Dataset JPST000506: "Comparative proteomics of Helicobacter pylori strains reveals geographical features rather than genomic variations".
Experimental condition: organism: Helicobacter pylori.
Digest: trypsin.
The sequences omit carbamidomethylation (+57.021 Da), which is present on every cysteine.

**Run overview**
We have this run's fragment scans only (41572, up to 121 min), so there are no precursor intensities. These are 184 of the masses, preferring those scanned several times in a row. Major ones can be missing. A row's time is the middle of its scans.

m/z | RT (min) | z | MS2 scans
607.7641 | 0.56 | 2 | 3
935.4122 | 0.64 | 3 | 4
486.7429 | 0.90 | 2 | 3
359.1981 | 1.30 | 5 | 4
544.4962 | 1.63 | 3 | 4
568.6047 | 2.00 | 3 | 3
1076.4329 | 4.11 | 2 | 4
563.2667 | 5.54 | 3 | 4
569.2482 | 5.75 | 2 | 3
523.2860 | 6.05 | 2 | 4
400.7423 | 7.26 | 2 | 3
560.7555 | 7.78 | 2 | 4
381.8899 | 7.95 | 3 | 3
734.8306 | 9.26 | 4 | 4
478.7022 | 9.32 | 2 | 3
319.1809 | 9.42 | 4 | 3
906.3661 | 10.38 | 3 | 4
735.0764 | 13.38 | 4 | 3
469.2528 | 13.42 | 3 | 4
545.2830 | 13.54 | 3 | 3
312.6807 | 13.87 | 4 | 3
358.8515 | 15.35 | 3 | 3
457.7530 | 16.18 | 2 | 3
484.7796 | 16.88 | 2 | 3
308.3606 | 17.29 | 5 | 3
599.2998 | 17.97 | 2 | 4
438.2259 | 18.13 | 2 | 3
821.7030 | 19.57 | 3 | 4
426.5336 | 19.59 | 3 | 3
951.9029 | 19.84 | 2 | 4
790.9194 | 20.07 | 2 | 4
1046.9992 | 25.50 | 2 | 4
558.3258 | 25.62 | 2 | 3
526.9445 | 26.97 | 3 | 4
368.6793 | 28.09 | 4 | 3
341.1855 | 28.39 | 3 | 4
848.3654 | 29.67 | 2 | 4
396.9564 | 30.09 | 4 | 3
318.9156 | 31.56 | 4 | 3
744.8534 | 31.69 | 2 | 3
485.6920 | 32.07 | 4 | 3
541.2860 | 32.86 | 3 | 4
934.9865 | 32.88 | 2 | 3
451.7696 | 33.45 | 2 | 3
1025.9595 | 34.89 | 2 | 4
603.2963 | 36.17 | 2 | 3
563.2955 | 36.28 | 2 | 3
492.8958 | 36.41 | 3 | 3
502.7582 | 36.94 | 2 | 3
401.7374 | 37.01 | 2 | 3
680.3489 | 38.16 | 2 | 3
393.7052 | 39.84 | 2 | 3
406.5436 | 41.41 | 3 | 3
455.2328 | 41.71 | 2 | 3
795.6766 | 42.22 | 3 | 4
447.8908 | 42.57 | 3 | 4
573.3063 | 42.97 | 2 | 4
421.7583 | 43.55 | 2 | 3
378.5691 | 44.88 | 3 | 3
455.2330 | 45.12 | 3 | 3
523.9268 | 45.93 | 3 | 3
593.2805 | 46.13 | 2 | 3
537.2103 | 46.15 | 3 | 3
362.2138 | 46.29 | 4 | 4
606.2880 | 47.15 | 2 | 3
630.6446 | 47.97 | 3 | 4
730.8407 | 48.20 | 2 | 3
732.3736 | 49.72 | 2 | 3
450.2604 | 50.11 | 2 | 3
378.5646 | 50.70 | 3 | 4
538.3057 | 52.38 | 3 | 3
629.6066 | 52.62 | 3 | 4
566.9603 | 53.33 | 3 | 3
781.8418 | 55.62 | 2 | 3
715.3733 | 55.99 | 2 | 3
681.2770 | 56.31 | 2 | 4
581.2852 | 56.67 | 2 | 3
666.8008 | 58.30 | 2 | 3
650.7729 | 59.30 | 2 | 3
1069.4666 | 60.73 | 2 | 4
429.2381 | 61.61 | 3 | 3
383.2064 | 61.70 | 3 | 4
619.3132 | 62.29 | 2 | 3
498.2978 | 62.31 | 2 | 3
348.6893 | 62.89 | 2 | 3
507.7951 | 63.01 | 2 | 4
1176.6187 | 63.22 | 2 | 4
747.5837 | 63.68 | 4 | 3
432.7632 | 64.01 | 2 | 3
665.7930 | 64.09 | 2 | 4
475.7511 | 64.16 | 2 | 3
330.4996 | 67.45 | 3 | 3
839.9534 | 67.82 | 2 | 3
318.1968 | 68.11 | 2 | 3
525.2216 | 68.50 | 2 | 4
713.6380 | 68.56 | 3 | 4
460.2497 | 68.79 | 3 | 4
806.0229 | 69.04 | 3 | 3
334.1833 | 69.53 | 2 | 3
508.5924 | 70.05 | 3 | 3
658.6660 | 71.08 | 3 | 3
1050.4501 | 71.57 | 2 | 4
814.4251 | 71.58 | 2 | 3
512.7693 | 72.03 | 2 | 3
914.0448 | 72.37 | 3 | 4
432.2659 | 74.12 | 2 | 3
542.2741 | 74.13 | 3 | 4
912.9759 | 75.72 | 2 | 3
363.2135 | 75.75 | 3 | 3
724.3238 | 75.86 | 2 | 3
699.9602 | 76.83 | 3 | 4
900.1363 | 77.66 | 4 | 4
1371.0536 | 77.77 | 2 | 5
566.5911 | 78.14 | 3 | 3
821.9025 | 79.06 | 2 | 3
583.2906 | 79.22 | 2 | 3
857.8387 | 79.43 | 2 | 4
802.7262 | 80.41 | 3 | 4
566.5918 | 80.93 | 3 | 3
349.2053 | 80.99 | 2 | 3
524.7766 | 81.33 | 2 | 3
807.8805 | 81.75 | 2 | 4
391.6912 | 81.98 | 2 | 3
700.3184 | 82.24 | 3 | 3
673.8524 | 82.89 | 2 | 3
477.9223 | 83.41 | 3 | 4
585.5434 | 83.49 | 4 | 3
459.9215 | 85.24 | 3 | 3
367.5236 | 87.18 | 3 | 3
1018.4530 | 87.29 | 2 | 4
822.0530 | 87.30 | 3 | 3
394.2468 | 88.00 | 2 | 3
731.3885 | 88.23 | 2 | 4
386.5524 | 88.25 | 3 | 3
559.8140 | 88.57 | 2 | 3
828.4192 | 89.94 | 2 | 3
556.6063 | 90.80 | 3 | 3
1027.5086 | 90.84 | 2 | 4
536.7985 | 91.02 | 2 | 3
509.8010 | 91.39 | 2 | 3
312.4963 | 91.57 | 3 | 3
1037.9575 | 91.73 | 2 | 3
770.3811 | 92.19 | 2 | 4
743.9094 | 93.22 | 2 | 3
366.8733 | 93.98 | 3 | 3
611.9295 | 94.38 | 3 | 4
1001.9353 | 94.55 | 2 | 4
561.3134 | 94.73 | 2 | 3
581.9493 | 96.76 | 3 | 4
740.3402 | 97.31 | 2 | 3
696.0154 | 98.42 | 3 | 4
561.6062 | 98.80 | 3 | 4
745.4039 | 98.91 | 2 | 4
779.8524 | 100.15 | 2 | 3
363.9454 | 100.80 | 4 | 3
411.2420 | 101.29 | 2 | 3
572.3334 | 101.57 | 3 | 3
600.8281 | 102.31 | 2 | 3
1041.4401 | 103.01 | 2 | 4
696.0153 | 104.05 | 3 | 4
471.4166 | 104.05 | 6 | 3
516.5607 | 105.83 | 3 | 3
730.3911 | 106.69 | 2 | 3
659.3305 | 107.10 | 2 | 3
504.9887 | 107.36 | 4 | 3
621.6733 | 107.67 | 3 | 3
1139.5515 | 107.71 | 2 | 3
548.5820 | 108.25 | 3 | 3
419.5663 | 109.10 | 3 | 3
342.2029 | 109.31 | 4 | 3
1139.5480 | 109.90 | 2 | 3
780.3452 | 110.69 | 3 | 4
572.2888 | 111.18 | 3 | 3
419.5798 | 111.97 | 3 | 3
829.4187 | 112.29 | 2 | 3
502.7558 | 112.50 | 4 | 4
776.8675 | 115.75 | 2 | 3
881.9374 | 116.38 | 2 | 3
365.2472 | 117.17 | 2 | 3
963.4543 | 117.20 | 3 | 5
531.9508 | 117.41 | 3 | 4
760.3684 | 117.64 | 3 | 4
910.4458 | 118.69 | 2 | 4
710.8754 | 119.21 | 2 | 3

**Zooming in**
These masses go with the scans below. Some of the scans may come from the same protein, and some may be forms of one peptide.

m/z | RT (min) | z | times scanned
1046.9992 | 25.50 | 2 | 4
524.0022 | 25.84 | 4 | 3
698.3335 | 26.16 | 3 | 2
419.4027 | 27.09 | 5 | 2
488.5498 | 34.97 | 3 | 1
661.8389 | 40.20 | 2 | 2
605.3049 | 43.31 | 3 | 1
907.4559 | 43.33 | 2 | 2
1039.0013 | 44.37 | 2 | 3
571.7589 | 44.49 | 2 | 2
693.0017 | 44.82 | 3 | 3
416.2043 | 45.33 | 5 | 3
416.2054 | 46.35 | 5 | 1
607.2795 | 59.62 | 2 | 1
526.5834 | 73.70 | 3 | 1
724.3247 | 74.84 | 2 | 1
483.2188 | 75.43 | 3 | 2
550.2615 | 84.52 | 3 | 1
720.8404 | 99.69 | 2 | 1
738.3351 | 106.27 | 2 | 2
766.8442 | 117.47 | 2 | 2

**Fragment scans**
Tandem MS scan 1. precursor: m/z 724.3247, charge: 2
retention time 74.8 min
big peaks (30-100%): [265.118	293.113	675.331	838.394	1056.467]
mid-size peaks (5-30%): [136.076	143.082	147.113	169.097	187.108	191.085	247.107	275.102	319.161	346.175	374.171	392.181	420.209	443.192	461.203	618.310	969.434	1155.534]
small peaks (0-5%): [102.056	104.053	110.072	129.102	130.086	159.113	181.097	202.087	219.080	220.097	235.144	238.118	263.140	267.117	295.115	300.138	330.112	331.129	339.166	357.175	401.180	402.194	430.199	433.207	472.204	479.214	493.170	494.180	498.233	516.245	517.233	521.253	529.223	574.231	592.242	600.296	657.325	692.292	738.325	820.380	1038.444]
Proposed peptides:
  EYVSMYGPTTGDK [0.99]
Peak labels:
102.056,a1
104.053,imm M
129.102,y1-H2O
130.086,y1-NH3
136.076,imm Y
147.113,y1
159.113,internal-VS-CO
169.097,internal-VS-H2O
187.108,internal-VS
191.085,internal-SM-CO
219.080,internal-SM
235.144,internal-YV-CO
263.140,internal-YV
265.118,a2
275.102,b2-H2O
293.113,b2
319.161,y3
357.175,internal-GPTT
374.171,b3-H2O
392.181,b3
402.194,y4-H2O
420.209,y4
461.203,b4-H2O
472.204,internal-PTTGD
479.214,b4
521.253,y5
592.242,b5-H2O
600.296,y6-H2O
618.310,y6
657.325,y7-H2O
675.331,y7
820.380,y8-H2O
838.394,y8
969.434,y9
1056.467,y10
1155.534,y11

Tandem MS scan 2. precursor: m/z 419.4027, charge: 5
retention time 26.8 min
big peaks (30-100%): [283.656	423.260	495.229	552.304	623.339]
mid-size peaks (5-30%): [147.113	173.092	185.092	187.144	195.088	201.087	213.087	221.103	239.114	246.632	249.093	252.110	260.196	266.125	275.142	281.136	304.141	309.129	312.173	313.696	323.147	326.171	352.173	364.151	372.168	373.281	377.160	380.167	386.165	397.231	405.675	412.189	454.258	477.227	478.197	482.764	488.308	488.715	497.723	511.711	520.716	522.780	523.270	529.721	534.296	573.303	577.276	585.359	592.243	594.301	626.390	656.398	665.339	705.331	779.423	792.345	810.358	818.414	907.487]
Proposed peptides:
  TMHTYHTEGAGGGHAPDIIK [0.65]
  TM(ox)HTFHTEGAGGGHAPDIIK [0.25]
Another sequence also explains some of the peaks.
Peak labels (best match):
147.113,y1
187.144,y3++
252.110,internal-GGH
260.196,y2
266.125,internal-GHA
309.129,internal-GGGH
323.147,internal-GGHA
326.171,internal-PDI
373.281,y3
377.160,b10+++
386.165,b6++
397.231,y7++
454.258,y9++
482.764,y10++
488.308,y4
520.716,b9-H2O++
529.721,b9++
585.359,y5
656.398,y6

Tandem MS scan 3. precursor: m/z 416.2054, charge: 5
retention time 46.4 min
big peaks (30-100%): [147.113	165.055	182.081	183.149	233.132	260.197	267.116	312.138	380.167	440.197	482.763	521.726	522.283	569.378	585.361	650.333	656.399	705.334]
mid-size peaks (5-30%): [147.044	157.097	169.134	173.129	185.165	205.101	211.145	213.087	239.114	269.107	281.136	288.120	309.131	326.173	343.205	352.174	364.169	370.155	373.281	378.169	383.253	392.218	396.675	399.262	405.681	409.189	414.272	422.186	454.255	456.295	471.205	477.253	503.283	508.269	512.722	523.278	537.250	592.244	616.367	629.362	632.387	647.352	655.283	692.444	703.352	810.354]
Proposed peptides:
  TMHTFHTEGAGGGHAPDIIK [0.99]
Peak labels:
147.113,y1
205.101,a2
260.197,y2
288.120,internal-TEG
309.131,internal-GGGH
326.173,internal-PDI
370.155,b3
373.281,y3
378.169,b6++
454.255,y9++
471.205,b4
482.763,y10++
512.722,b9-H2O++
521.726,b9++
585.361,y5
656.399,y6

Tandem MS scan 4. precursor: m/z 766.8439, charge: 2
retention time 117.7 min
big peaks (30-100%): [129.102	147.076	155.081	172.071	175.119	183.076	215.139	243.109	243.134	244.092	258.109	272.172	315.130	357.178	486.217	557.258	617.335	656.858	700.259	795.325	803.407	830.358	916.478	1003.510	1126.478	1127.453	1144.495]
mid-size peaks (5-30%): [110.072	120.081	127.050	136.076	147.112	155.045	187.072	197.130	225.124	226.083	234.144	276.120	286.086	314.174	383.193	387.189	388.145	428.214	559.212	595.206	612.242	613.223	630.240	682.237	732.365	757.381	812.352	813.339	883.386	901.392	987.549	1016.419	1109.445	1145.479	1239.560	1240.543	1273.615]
Proposed peptides:
  GNASNDASLADQIEAG [0.99]
Peak labels:
147.076,y2
155.045,b2-NH3
172.071,b2
226.083,b3-NH3
243.109,b3
258.109,y3-H2O
276.120,y3
315.130,internal-ADQ
357.178,internal-DQI
387.189,internal-DASL
388.145,internal-ASND
428.214,internal-LADQ
486.217,internal-DQIE
559.212,b6
612.242,b7-H2O
613.223,b7-NH3
630.240,b7
700.259,b8-NH3
812.352,b9-H2O
813.339,b9-NH3
830.358,b9
883.386,b10-H2O
901.392,b10
1016.419,b11
1126.478,b12-H2O
1127.453,b12-NH3
1144.495,b12
1239.560,b13-H2O
1240.543,b13-NH3

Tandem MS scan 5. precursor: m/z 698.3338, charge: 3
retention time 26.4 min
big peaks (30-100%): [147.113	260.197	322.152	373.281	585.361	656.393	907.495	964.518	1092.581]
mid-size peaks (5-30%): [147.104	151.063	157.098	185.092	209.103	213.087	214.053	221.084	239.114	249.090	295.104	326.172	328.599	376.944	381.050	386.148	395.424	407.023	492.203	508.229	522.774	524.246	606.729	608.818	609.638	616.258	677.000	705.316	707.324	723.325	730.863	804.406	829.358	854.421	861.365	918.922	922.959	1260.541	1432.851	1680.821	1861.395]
Against scan 3, this peptide measures about 15.99 Da heavier. Recurring here: scan 3's y1, y2, y3, y5 and y6. Shifted by that mass: that scan's b3 to 386.148.
Proposed peptides:
  TM(ox)HTFHTEGAGGGHAPDIIK [0.99]
Peak labels:
147.113,y1
185.092,b2-CH4SO
209.103,internal-HA
213.087,internal-PD
239.114,internal-HT
249.090,b2
260.197,y2
322.152,b3-CH4SO
326.172,internal-PDI
373.281,y3
386.148,b3
492.203,b8-H2O++
585.361,y5
616.258,b5-H2O
656.393,y6
677.000,precursor-CH4SO+++
707.324,b6-CH4SO
854.421,y17++
907.495,y9
922.959,y18++
964.518,y10
1092.581,y12

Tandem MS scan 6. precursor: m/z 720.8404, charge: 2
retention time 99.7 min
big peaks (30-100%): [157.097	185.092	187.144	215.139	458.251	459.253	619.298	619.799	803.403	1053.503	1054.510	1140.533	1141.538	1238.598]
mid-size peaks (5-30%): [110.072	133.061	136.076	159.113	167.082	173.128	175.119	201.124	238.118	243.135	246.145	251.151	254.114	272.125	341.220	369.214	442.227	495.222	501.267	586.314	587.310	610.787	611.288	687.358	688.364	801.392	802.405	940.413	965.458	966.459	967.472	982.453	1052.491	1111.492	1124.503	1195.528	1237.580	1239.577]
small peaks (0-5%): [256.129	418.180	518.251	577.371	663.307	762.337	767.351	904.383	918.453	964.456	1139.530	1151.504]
Proposed peptides:
  IHEDWGTTPSAIN [0.80]
Peak labels:
110.072,imm H
133.061,y1
246.145,y2
251.151,b2
495.222,b4
501.267,y5
940.413,b8
1124.503,b10

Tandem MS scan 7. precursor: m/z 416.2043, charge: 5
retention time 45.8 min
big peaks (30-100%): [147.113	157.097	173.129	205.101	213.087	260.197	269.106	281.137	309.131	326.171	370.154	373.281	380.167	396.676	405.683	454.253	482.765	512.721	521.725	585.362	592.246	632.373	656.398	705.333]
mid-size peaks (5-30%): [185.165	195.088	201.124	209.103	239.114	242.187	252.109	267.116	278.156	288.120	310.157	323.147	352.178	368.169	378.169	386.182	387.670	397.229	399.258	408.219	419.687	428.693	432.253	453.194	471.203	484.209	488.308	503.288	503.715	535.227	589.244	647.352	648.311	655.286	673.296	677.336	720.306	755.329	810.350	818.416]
The same precursor as scan 3. The peaks in common include that scan's b9++, y1, y2, y3, y5, y6, y9++ and y10++.
Proposed peptides:
  TMHTFHTEGAGGGHAPDIIK [0.99]
Peak labels:
147.113,y1
195.088,internal-GH
205.101,a2
209.103,internal-HA
213.087,internal-PD
239.114,internal-HT
242.187,y2-H2O
252.109,internal-GGH
260.197,y2
269.106,internal-MH
288.120,internal-TEG
309.131,internal-GGGH
323.147,internal-GGHA
326.171,internal-PDI
368.169,internal-HTF-H2O
370.154,b3
373.281,y3
378.169,b6++
386.182,internal-HTF
397.229,y7++
419.687,b7-H2O++
428.693,b7++
453.194,b4-H2O
454.253,y9++
471.203,b4
482.765,y10++
484.209,b8-H2O++
488.308,y4
512.721,b9-H2O++
521.725,b9++
585.362,y5
656.398,y6
755.329,b6

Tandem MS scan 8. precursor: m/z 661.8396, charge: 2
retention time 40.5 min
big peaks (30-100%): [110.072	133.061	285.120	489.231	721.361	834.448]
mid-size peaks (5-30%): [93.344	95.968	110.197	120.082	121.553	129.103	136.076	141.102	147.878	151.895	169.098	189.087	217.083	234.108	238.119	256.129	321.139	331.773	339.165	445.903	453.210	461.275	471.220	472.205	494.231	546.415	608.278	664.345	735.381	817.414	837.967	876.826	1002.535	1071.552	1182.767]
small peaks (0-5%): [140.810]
Proposed peptides:
  VAGEHNILPASTN [0.99]
Peak labels:
110.072,imm H
133.061,y1
141.102,internal-PA-CO
169.098,internal-PA
189.087,internal-ST
217.083,y2-NH3
234.108,y2
238.119,internal-PAS-H2O
256.129,internal-PAS
321.139,y3
339.165,b4-H2O
471.220,y5-H2O
472.205,y5-NH3
489.231,y5
494.231,b5
608.278,b6
721.361,b7
817.414,b8-NH3
834.448,b8
1002.535,b10
1071.552,b11-H2O

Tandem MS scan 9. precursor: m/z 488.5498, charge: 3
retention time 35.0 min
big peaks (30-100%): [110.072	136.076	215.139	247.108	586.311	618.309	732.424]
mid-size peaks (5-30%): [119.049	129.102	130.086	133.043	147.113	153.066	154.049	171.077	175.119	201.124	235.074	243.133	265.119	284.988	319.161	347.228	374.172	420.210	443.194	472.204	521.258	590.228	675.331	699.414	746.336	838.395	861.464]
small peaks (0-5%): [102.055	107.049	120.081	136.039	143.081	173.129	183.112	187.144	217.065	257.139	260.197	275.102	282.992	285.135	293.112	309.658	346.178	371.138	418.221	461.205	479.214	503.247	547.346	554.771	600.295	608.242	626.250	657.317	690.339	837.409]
Compared with scan 1, this peptide measures about 15.99 Da heavier. The peaks in common include scan 1's b4, y1, y3, y4, y5, y6, y7 and y8.
Proposed peptides:
  EYVSM(ox)YGPTTGDK [0.99]
Peak labels:
102.055,a1
129.102,y1-H2O
130.086,y1-NH3
136.076,imm Y
147.113,y1
217.065,internal-SM(ox)-H2O
235.074,internal-SM(ox)
265.119,a2
275.102,b2-H2O
293.112,b2
309.658,y6++
319.161,y3
374.172,b3-H2O
420.210,y4
461.205,b4-H2O
472.204,internal-PTTGD
479.214,b4
503.247,y5-H2O
521.258,y5
600.295,y6-H2O
608.242,b5-H2O
618.309,y6
626.250,b5
657.317,y7-H2O
675.331,y7
838.395,y8

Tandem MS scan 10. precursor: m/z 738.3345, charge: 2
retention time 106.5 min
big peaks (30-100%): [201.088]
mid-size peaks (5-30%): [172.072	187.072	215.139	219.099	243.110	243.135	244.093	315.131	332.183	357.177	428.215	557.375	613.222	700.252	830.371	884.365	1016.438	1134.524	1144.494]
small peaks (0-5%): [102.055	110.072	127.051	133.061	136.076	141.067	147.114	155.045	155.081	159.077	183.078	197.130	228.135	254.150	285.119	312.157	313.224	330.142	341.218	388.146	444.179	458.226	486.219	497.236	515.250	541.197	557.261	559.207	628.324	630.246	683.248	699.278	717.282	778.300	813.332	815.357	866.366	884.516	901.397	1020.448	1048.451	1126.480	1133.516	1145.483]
Relative to scan 4, this peptide measures about 57.02 Da lighter. The peaks in common include that scan's b2, b3, b6, b7, b9, b10, b11 and b12. Moved by the same mass: scan 4's y3 to 219.099 (y2 here).
Proposed peptides:
  GNASNDASLADQIEA [0.99]
Peak labels:
102.055,imm E
141.067,internal-AS-H2O
155.045,b2-NH3
159.077,internal-AS
172.072,b2
187.072,internal-DA
201.088,y2-H2O
215.139,internal-IE-CO
219.099,y2
243.110,b3
243.135,internal-IE
244.093,internal-DQ
315.131,internal-ADQ
330.142,b4
332.183,y3
357.177,internal-DQI
388.146,internal-ASND
428.215,internal-LADQ
444.179,b5
486.219,internal-DQIE
541.197,b6-H2O
557.261,y5-H2O
559.207,b6
613.222,b7-NH3
630.246,b7
699.278,b8-H2O
700.252,b8-NH3
717.282,b8
813.332,b9-NH3
830.371,b9
884.365,b10-NH3
901.397,b10
1016.438,b11
1126.480,b12-H2O
1144.494,b12

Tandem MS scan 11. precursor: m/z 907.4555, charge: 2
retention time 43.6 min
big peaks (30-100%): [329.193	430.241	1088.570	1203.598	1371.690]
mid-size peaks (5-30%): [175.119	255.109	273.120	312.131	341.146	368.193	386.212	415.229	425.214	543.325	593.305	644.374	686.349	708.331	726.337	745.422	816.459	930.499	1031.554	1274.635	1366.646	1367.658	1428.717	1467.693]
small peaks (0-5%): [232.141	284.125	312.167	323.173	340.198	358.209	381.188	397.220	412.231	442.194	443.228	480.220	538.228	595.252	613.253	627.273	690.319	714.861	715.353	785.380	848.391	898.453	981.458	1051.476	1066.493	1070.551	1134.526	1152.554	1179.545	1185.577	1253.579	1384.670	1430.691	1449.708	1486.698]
Proposed peptides:
  IGGGTGPADGTNATTITPGR [0.99]
Peak labels:
175.119,y1
232.141,y2
255.109,internal-GTN-H2O
273.120,internal-GTN
284.125,internal-PAD
312.167,y3-NH3
329.193,y3
341.146,internal-GPAD
368.193,b5-H2O
412.231,y4-H2O
415.229,a6
425.214,b6-H2O
430.241,y4
442.194,internal-PADGT
443.228,b6
543.325,y5
593.305,b8-H2O
644.374,y6
686.349,y14++
708.331,b9-H2O
714.861,y15++
726.337,b9
745.422,y7
785.380,y17-NH3++
816.459,y8
898.453,precursor-H2O++
930.499,y9
1031.554,y10
1051.476,b13-H2O
1070.551,y11-H2O
1088.570,y11
1185.577,y12-H2O
1203.598,y12
1253.579,b15-H2O
1274.635,y13
1367.658,b16-NH3
1371.690,y14
1384.670,b16
1428.717,y15

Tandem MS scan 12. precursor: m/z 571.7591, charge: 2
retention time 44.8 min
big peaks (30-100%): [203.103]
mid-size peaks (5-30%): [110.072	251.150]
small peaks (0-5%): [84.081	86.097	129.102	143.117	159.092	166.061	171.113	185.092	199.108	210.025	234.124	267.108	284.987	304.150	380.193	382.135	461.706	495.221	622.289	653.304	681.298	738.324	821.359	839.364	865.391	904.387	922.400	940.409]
Proposed peptides:
  IHEDWGTTPS [0.99]
Peak labels:
86.097,imm L/I
110.072,imm H
159.092,imm W
171.113,internal-TP-CO
185.092,y2-H2O
199.108,internal-TP
203.103,y2
251.150,b2
267.108,internal-HE
304.150,y3
380.193,b3
382.135,internal-HED
461.706,b8-H2O++
495.221,b4
653.304,a5
681.298,b5
738.324,b6
821.359,b7-H2O
839.364,b7
922.400,b8-H2O
940.409,b8

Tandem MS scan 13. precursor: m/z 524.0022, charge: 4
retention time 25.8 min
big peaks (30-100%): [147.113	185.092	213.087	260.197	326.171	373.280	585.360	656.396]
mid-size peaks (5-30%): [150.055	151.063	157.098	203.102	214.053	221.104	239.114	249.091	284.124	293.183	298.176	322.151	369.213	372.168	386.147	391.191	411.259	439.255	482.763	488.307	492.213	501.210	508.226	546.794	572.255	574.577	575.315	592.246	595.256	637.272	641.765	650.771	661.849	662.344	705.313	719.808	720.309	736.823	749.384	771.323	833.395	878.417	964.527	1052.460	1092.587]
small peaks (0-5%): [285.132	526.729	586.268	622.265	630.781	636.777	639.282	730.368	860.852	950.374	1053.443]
The same neutral mass as scan 5, at another charge. Shared peaks include that scan's b3, y1, y2, y3, y5, y6, y10 and y12.
Proposed peptides:
  TM(ox)HTFHTEGAGGGHAPDIIK [0.85]
  TMHTYHTEGAGGGHAPDIIK [0.10]
Another sequence also explains some of the peaks.
Peak labels (best match):
147.113,y1
185.092,b2-CH4SO
213.087,internal-PD
221.104,internal-HT-H2O
239.114,internal-HT
249.091,b2
260.197,y2
284.124,internal-APD
285.132,internal-FH
293.183,y5++
322.151,b3-CH4SO
326.171,internal-PDI
373.280,y3
386.147,b3
439.255,internal-PDII
482.763,y10++
488.307,y4
501.210,b8++
546.794,y12++
585.360,y5
622.265,b12++
641.765,b13-H2O++
650.771,b13++
656.396,y6
730.368,y15++
771.323,b6
860.852,b17++
964.527,y10
1092.587,y12

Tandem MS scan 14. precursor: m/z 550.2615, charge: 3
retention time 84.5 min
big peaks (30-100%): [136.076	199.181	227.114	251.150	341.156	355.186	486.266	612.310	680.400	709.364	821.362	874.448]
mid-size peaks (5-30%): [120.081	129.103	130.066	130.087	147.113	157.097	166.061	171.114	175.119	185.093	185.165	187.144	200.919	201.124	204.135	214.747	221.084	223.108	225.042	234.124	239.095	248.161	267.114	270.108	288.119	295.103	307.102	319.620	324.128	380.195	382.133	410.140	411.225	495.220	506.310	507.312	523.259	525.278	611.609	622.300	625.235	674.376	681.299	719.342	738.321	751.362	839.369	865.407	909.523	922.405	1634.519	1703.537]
Against scan 12, this peptide measures about 506.26 Da heavier. Shared peaks include that scan's b2, b3, b4, b5, b6 and b7. Shifted by that mass: that scan's y2 to 709.364 (y7 here).
Proposed peptides:
  IHEDWGTTPSAINHA [0.99]
Peak labels:
157.097,internal-PS-CO
185.093,internal-PS
227.114,y2
251.150,b2
324.128,y3-NH3
341.156,y3
355.186,y7++
380.195,b3
382.133,internal-HED
495.220,b4
525.278,y5
612.310,y6
681.299,b5
709.364,y7
738.321,b6
821.362,b7-H2O
839.369,b7
922.405,b8-H2O

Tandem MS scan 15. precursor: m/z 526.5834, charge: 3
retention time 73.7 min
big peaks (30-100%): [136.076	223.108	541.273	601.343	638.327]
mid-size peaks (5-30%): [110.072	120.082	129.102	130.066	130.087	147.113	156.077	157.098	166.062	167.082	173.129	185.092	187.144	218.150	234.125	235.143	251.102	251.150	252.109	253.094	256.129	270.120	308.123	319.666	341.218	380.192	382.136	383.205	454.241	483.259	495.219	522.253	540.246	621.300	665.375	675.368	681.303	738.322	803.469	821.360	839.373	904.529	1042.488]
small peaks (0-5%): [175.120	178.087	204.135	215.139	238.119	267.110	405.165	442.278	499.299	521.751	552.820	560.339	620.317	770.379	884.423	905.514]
Compared with scan 14, the neutral mass is about 71.03 Da lighter. The peaks in common include scan 14's b2, b3, b4, b5, b6 and b7. Shifted by that mass: scan 14's y2 to 156.077 (y1 here), y3 to 270.120 (y2 here), y5 to 454.241 (y4 here), y6 to 541.273 (y5 here), y7 to 638.327 (y6 here).
Proposed peptides:
  IHEDWGTTPSAINH [0.99]
Peak labels:
110.072,imm H
156.077,y1
238.119,internal-PSA-H2O
251.150,b2
252.109,y2-H2O
253.094,y2-NH3
256.129,internal-PSA
270.120,y2
319.666,y6++
380.192,b3
382.136,internal-HED
383.205,y3
454.241,y4
483.259,internal-PSAIN
495.219,b4
541.273,y5
620.317,y6-H2O
621.300,y6-NH3
638.327,y6
681.303,b5
738.322,b6
821.360,b7-H2O
839.373,b7

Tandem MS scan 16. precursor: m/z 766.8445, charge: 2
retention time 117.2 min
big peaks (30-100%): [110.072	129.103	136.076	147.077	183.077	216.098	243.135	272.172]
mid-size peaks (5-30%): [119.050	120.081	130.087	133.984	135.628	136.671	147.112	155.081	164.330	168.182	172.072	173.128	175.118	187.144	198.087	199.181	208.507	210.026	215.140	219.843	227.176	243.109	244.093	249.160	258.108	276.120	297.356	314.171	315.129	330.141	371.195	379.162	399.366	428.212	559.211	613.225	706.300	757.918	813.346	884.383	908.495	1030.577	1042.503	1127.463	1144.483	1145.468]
The same precursor as scan 4. Shared peaks include scan 4's b2, b3, b6, b12, y2 and y3.
Proposed peptides:
  GNASNDASLADQIEAG [0.90]
Peak labels:
147.077,y2
172.072,b2
243.109,b3
258.108,y3-H2O
276.120,y3
314.171,internal-IEA
315.129,internal-ADQ
330.141,b4
371.195,y4-H2O
428.212,internal-LADQ
559.211,b6
613.225,b7-NH3
813.346,b9-NH3
884.383,b10-NH3
1127.463,b12-NH3
1144.483,b12

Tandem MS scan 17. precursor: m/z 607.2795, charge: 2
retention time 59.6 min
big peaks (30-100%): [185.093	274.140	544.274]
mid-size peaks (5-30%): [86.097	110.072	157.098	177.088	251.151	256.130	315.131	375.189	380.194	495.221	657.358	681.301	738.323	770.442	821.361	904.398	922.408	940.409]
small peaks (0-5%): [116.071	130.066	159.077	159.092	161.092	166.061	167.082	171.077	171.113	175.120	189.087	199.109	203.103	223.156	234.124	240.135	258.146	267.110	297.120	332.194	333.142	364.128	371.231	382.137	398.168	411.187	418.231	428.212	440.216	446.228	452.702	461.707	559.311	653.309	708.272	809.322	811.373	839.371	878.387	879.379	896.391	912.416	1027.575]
Compared with scan 12, this peptide measures about 71.04 Da heavier. The peaks in common include scan 12's b2, b3, b4, b5, b6 and b7. Moved by the same mass: that scan's y2 to 274.140 (y3 here), y3 to 375.189 (y4 here).
Proposed peptides:
  IHEDWGTTPSA [0.99]
Peak labels:
86.097,imm L/I
110.072,imm H
157.098,internal-PS-CO
159.077,y2-H2O
159.092,imm W
167.082,internal-PS-H2O
171.113,internal-TP-CO
177.088,y2
185.093,internal-PS
199.109,internal-TP
203.103,internal-TT
223.156,a2
251.151,b2
256.130,y3-H2O
267.110,internal-HE
274.140,y3
364.128,internal-HED-H2O
375.189,y4
380.194,b3
382.137,internal-HED
411.187,b7-H2O++
461.707,b8-H2O++
495.221,b4
653.309,a5
681.301,b5
738.323,b6
811.373,a7
821.361,b7-H2O
839.371,b7
922.408,b8-H2O

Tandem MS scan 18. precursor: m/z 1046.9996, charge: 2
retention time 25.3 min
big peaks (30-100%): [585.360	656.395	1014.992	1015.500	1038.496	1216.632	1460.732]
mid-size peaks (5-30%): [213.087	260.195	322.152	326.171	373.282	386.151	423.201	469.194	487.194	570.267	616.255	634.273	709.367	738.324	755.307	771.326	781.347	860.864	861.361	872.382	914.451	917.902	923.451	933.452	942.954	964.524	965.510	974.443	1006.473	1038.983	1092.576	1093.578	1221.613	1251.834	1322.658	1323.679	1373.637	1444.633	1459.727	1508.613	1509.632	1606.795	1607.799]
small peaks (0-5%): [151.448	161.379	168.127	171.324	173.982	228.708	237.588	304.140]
Same neutral mass as scan 13, at another charge. The peaks in common include scan 13's b6, b17++, y2, y3, y5, y6, y10 and y12.
Proposed peptides:
  TM(ox)HTFHTEGAGGGHAPDIIK [0.99]
Peak labels:
260.195,y2
322.152,b3-CH4SO
326.171,internal-PDI
373.282,y3
386.151,b3
423.201,b4-CH4SO
469.194,b4-H2O
487.194,b4
570.267,b5-CH4SO
585.360,y5
616.255,b5-H2O
634.273,b5
656.395,y6
771.326,b6
860.864,b17++
861.361,b17++ isotope
872.382,b7
914.451,y18-NH3++
964.524,y10
1014.992,precursor-CH4SO++
1038.496,precursor-NH3++
1092.576,y12
1221.613,y13
1322.658,y14
1444.633,b15-CH4SO
1459.727,y15
1460.732,y15 isotope
1508.613,b15
1606.795,y16

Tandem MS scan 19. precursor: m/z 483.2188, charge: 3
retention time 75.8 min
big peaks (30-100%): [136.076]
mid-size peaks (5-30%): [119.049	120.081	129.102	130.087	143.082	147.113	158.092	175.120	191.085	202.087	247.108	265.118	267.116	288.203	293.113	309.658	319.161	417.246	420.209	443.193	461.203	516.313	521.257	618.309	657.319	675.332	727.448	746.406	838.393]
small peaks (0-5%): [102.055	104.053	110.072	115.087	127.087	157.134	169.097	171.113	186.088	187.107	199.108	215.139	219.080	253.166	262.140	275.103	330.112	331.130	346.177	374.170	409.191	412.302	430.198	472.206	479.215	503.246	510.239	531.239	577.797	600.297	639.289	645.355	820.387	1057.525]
Same neutral mass as scan 1, at another charge. Shared peaks include scan 1's b4, y1, y3, y4, y5, y6, y7 and y8.
Proposed peptides:
  EYVSMYGPTTGDK [0.99]
Peak labels:
102.055,a1
104.053,imm M
129.102,y1-H2O
130.087,y1-NH3
136.076,imm Y
147.113,y1
169.097,internal-VS-H2O
171.113,internal-PT-CO
187.107,internal-VS
191.085,internal-SM-CO
199.108,internal-PT
219.080,internal-SM
262.140,y2
265.118,a2
275.103,b2-H2O
293.113,b2
309.658,y6++
319.161,y3
374.170,b3-H2O
420.209,y4
461.203,b4-H2O
472.206,internal-PTTGD
479.215,b4
503.246,y5-H2O
521.257,y5
600.297,y6-H2O
618.309,y6
657.319,y7-H2O
675.332,y7
820.387,y8-H2O
838.393,y8

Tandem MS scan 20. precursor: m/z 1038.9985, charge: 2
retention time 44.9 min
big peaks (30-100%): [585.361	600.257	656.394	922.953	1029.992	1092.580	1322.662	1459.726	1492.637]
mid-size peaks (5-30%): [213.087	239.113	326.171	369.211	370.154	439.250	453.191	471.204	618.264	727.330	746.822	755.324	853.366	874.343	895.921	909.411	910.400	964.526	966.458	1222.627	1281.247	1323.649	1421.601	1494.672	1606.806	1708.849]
The same neutral mass as scan 7, in a different charge state. Shared peaks include scan 7's b3, b4, b6, y5 and y6.
Proposed peptides:
  TMHTFHTEGAGGGHAPDIIK [0.99]
Peak labels:
213.087,internal-PD
239.113,internal-HT
326.171,internal-PDI
370.154,b3
453.191,b4-H2O
471.204,b4
585.361,y5
600.257,b5-H2O
618.264,b5
656.394,y6
727.330,a6
746.822,b15++
755.324,b6
909.411,b18++
922.953,y18++
964.526,y10
1029.992,precursor-H2O++
1092.580,y12
1322.662,y14
1421.601,b14
1459.726,y15
1492.637,b15
1606.806,y16

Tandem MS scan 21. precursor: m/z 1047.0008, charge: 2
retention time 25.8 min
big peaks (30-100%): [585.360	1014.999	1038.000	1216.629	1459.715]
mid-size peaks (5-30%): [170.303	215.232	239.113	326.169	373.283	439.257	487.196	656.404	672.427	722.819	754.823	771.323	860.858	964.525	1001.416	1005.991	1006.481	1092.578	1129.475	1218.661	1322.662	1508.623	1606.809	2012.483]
The same precursor as scan 18. The peaks in common include scan 18's y3, y5, y6, y10, y12, y14, y15 and y16.
Proposed peptides:
  TM(ox)HTFHTEGAGGGHAPDIIK [0.80]
  TMHTYHTEGAGGGHAPDIIK [0.05]
Another sequence also explains some of the peaks.
Peak labels (best match):
239.113,internal-HT
326.169,internal-PDI
373.283,y3
439.257,internal-PDII
487.196,b4
585.360,y5
656.404,y6
754.823,b15++
771.323,b6
860.858,b17++
964.525,y10
1001.416,b8
1014.999,precursor-CH4SO++
1038.000,precursor-H2O++
1092.578,y12
1129.475,b10
1322.662,y14
1459.715,y15
1508.623,b15
1606.809,y16

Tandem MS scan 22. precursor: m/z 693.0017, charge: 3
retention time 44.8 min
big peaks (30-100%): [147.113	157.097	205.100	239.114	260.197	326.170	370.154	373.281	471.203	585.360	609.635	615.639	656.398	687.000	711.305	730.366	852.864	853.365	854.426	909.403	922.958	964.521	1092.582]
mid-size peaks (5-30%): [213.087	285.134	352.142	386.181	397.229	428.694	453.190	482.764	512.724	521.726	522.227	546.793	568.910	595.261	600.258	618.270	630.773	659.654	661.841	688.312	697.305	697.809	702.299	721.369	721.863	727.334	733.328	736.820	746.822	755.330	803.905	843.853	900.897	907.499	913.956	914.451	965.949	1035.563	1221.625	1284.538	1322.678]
Same neutral mass as scan 20, at another charge and at about the same time. The peaks in common include scan 20's b15++, b18++, y5, y6, y10, y12, y14 and y18++.
Proposed peptides:
  TMHTFHTEGAGGGHAPDIIK [0.99]
Peak labels:
147.113,y1
205.100,a2
213.087,internal-PD
239.114,internal-HT
260.197,y2
285.134,internal-FH
326.170,internal-PDI
352.142,b3-H2O
370.154,b3
373.281,y3
386.181,internal-HTF
397.229,y7++
428.694,b7++
453.190,b4-H2O
471.203,b4
482.764,y10++
512.724,b9-H2O++
521.726,b9++
522.227,b9++ isotope
546.793,y12++
585.360,y5
600.258,b5-H2O
615.639,y18+++
618.270,b5
656.398,y6
661.841,y14++
687.000,precursor-H2O+++
702.299,b14-H2O++
711.305,b14++
721.369,y15-H2O++
727.334,a6
730.366,y15++
746.822,b15++
755.330,b6
803.905,y16++
843.853,b17-H2O++
852.864,b17++
853.365,b17++ isotope
854.426,y17++
907.499,y9
909.403,b18++
913.956,y18-H2O++
914.451,y18-NH3++
922.958,y18++
964.521,y10
965.949,b19++
1035.563,y11
1092.582,y12
1221.625,y13
1284.538,b13
1322.678,y14

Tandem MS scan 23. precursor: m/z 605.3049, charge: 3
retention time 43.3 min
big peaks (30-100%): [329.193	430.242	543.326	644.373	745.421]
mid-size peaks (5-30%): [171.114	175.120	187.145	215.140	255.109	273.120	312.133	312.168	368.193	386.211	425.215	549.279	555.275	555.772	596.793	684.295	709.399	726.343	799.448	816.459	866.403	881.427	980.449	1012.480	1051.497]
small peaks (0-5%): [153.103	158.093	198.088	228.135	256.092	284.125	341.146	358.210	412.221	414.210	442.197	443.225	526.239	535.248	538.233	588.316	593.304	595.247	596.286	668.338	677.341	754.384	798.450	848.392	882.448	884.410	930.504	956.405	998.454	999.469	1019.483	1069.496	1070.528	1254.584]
The same neutral mass as scan 11, in a different charge state and at about the same time. Recurring here: scan 11's y1, y3, y4, y5, y6, y7, y8 and y9.
Proposed peptides:
  IGGGTGPADGTNATTITPGR [0.99]
Peak labels:
153.103,b2-H2O
158.093,y1-NH3
171.114,b2
175.120,y1
187.145,internal-TI-CO
215.140,internal-TI
228.135,b3
255.109,internal-GTN-H2O
273.120,internal-GTN
284.125,internal-PAD
312.168,y3-NH3
329.193,y3
341.146,internal-GPAD
368.193,b5-H2O
425.215,b6-H2O
430.242,y4
442.197,internal-PADGT
443.225,b6
543.326,y5
593.304,b8-H2O
644.373,y6
677.341,y14-H2O++
726.343,b9
745.421,y7
798.450,y8-H2O
816.459,y8
866.403,b11-H2O
884.410,b11
930.504,y9
980.449,b12-H2O
998.454,b12
1069.496,b13

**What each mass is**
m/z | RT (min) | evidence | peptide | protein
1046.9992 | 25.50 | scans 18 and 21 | TM(ox)HTFHTEGAGGGHAPDIIK | ureB
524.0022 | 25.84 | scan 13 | TM(ox)HTFHTEGAGGGHAPDIIK | ureB
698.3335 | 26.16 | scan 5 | TM(ox)HTFHTEGAGGGHAPDIIK | ureB
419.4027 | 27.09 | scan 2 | TMHTYHTEGAGGGHAPDIIK (uncertain) | -
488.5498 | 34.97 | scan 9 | EYVSM(ox)YGPTTGDK | ureB
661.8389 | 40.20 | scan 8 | VAGEHNILPASTN | ureB
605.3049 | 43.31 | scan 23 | IGGGTGPADGTNATTITPGR | ureB
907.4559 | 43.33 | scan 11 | IGGGTGPADGTNATTITPGR | ureB
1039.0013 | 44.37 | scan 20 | TMHTFHTEGAGGGHAPDIIK | ureB
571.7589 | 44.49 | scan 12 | IHEDWGTTPS | ureB
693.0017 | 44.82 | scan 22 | TMHTFHTEGAGGGHAPDIIK | ureB
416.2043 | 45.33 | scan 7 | TMHTFHTEGAGGGHAPDIIK | ureB
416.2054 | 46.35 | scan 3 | TMHTFHTEGAGGGHAPDIIK | ureB
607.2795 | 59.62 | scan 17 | IHEDWGTTPSA | ureB
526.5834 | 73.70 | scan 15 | IHEDWGTTPSAINH | ureB
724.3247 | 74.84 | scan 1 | EYVSMYGPTTGDK | ureB
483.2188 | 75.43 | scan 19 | EYVSMYGPTTGDK | ureB
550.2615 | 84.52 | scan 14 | IHEDWGTTPSAINHA | ureB
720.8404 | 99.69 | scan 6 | IHEDWGTTPSAIN (uncertain) | ureB, if the peptide is right
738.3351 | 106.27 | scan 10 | GNASNDASLADQIEA | ureB
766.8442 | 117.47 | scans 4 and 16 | GNASNDASLADQIEAG | ureB

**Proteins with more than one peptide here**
- Scans 1, 3, 4, 5, 7, 8, 9, 10, 11, 12, 13, 14, 15, 16, 17, 18, 19, 20, 22 and 23: 10 peptides of Urease subunit beta (ureB, P69996). These scans cover residues 8-20, 157-176, 199-214, 220-234 and 269-301 of its 569 residues. Scans 6 and 21 may belong here too.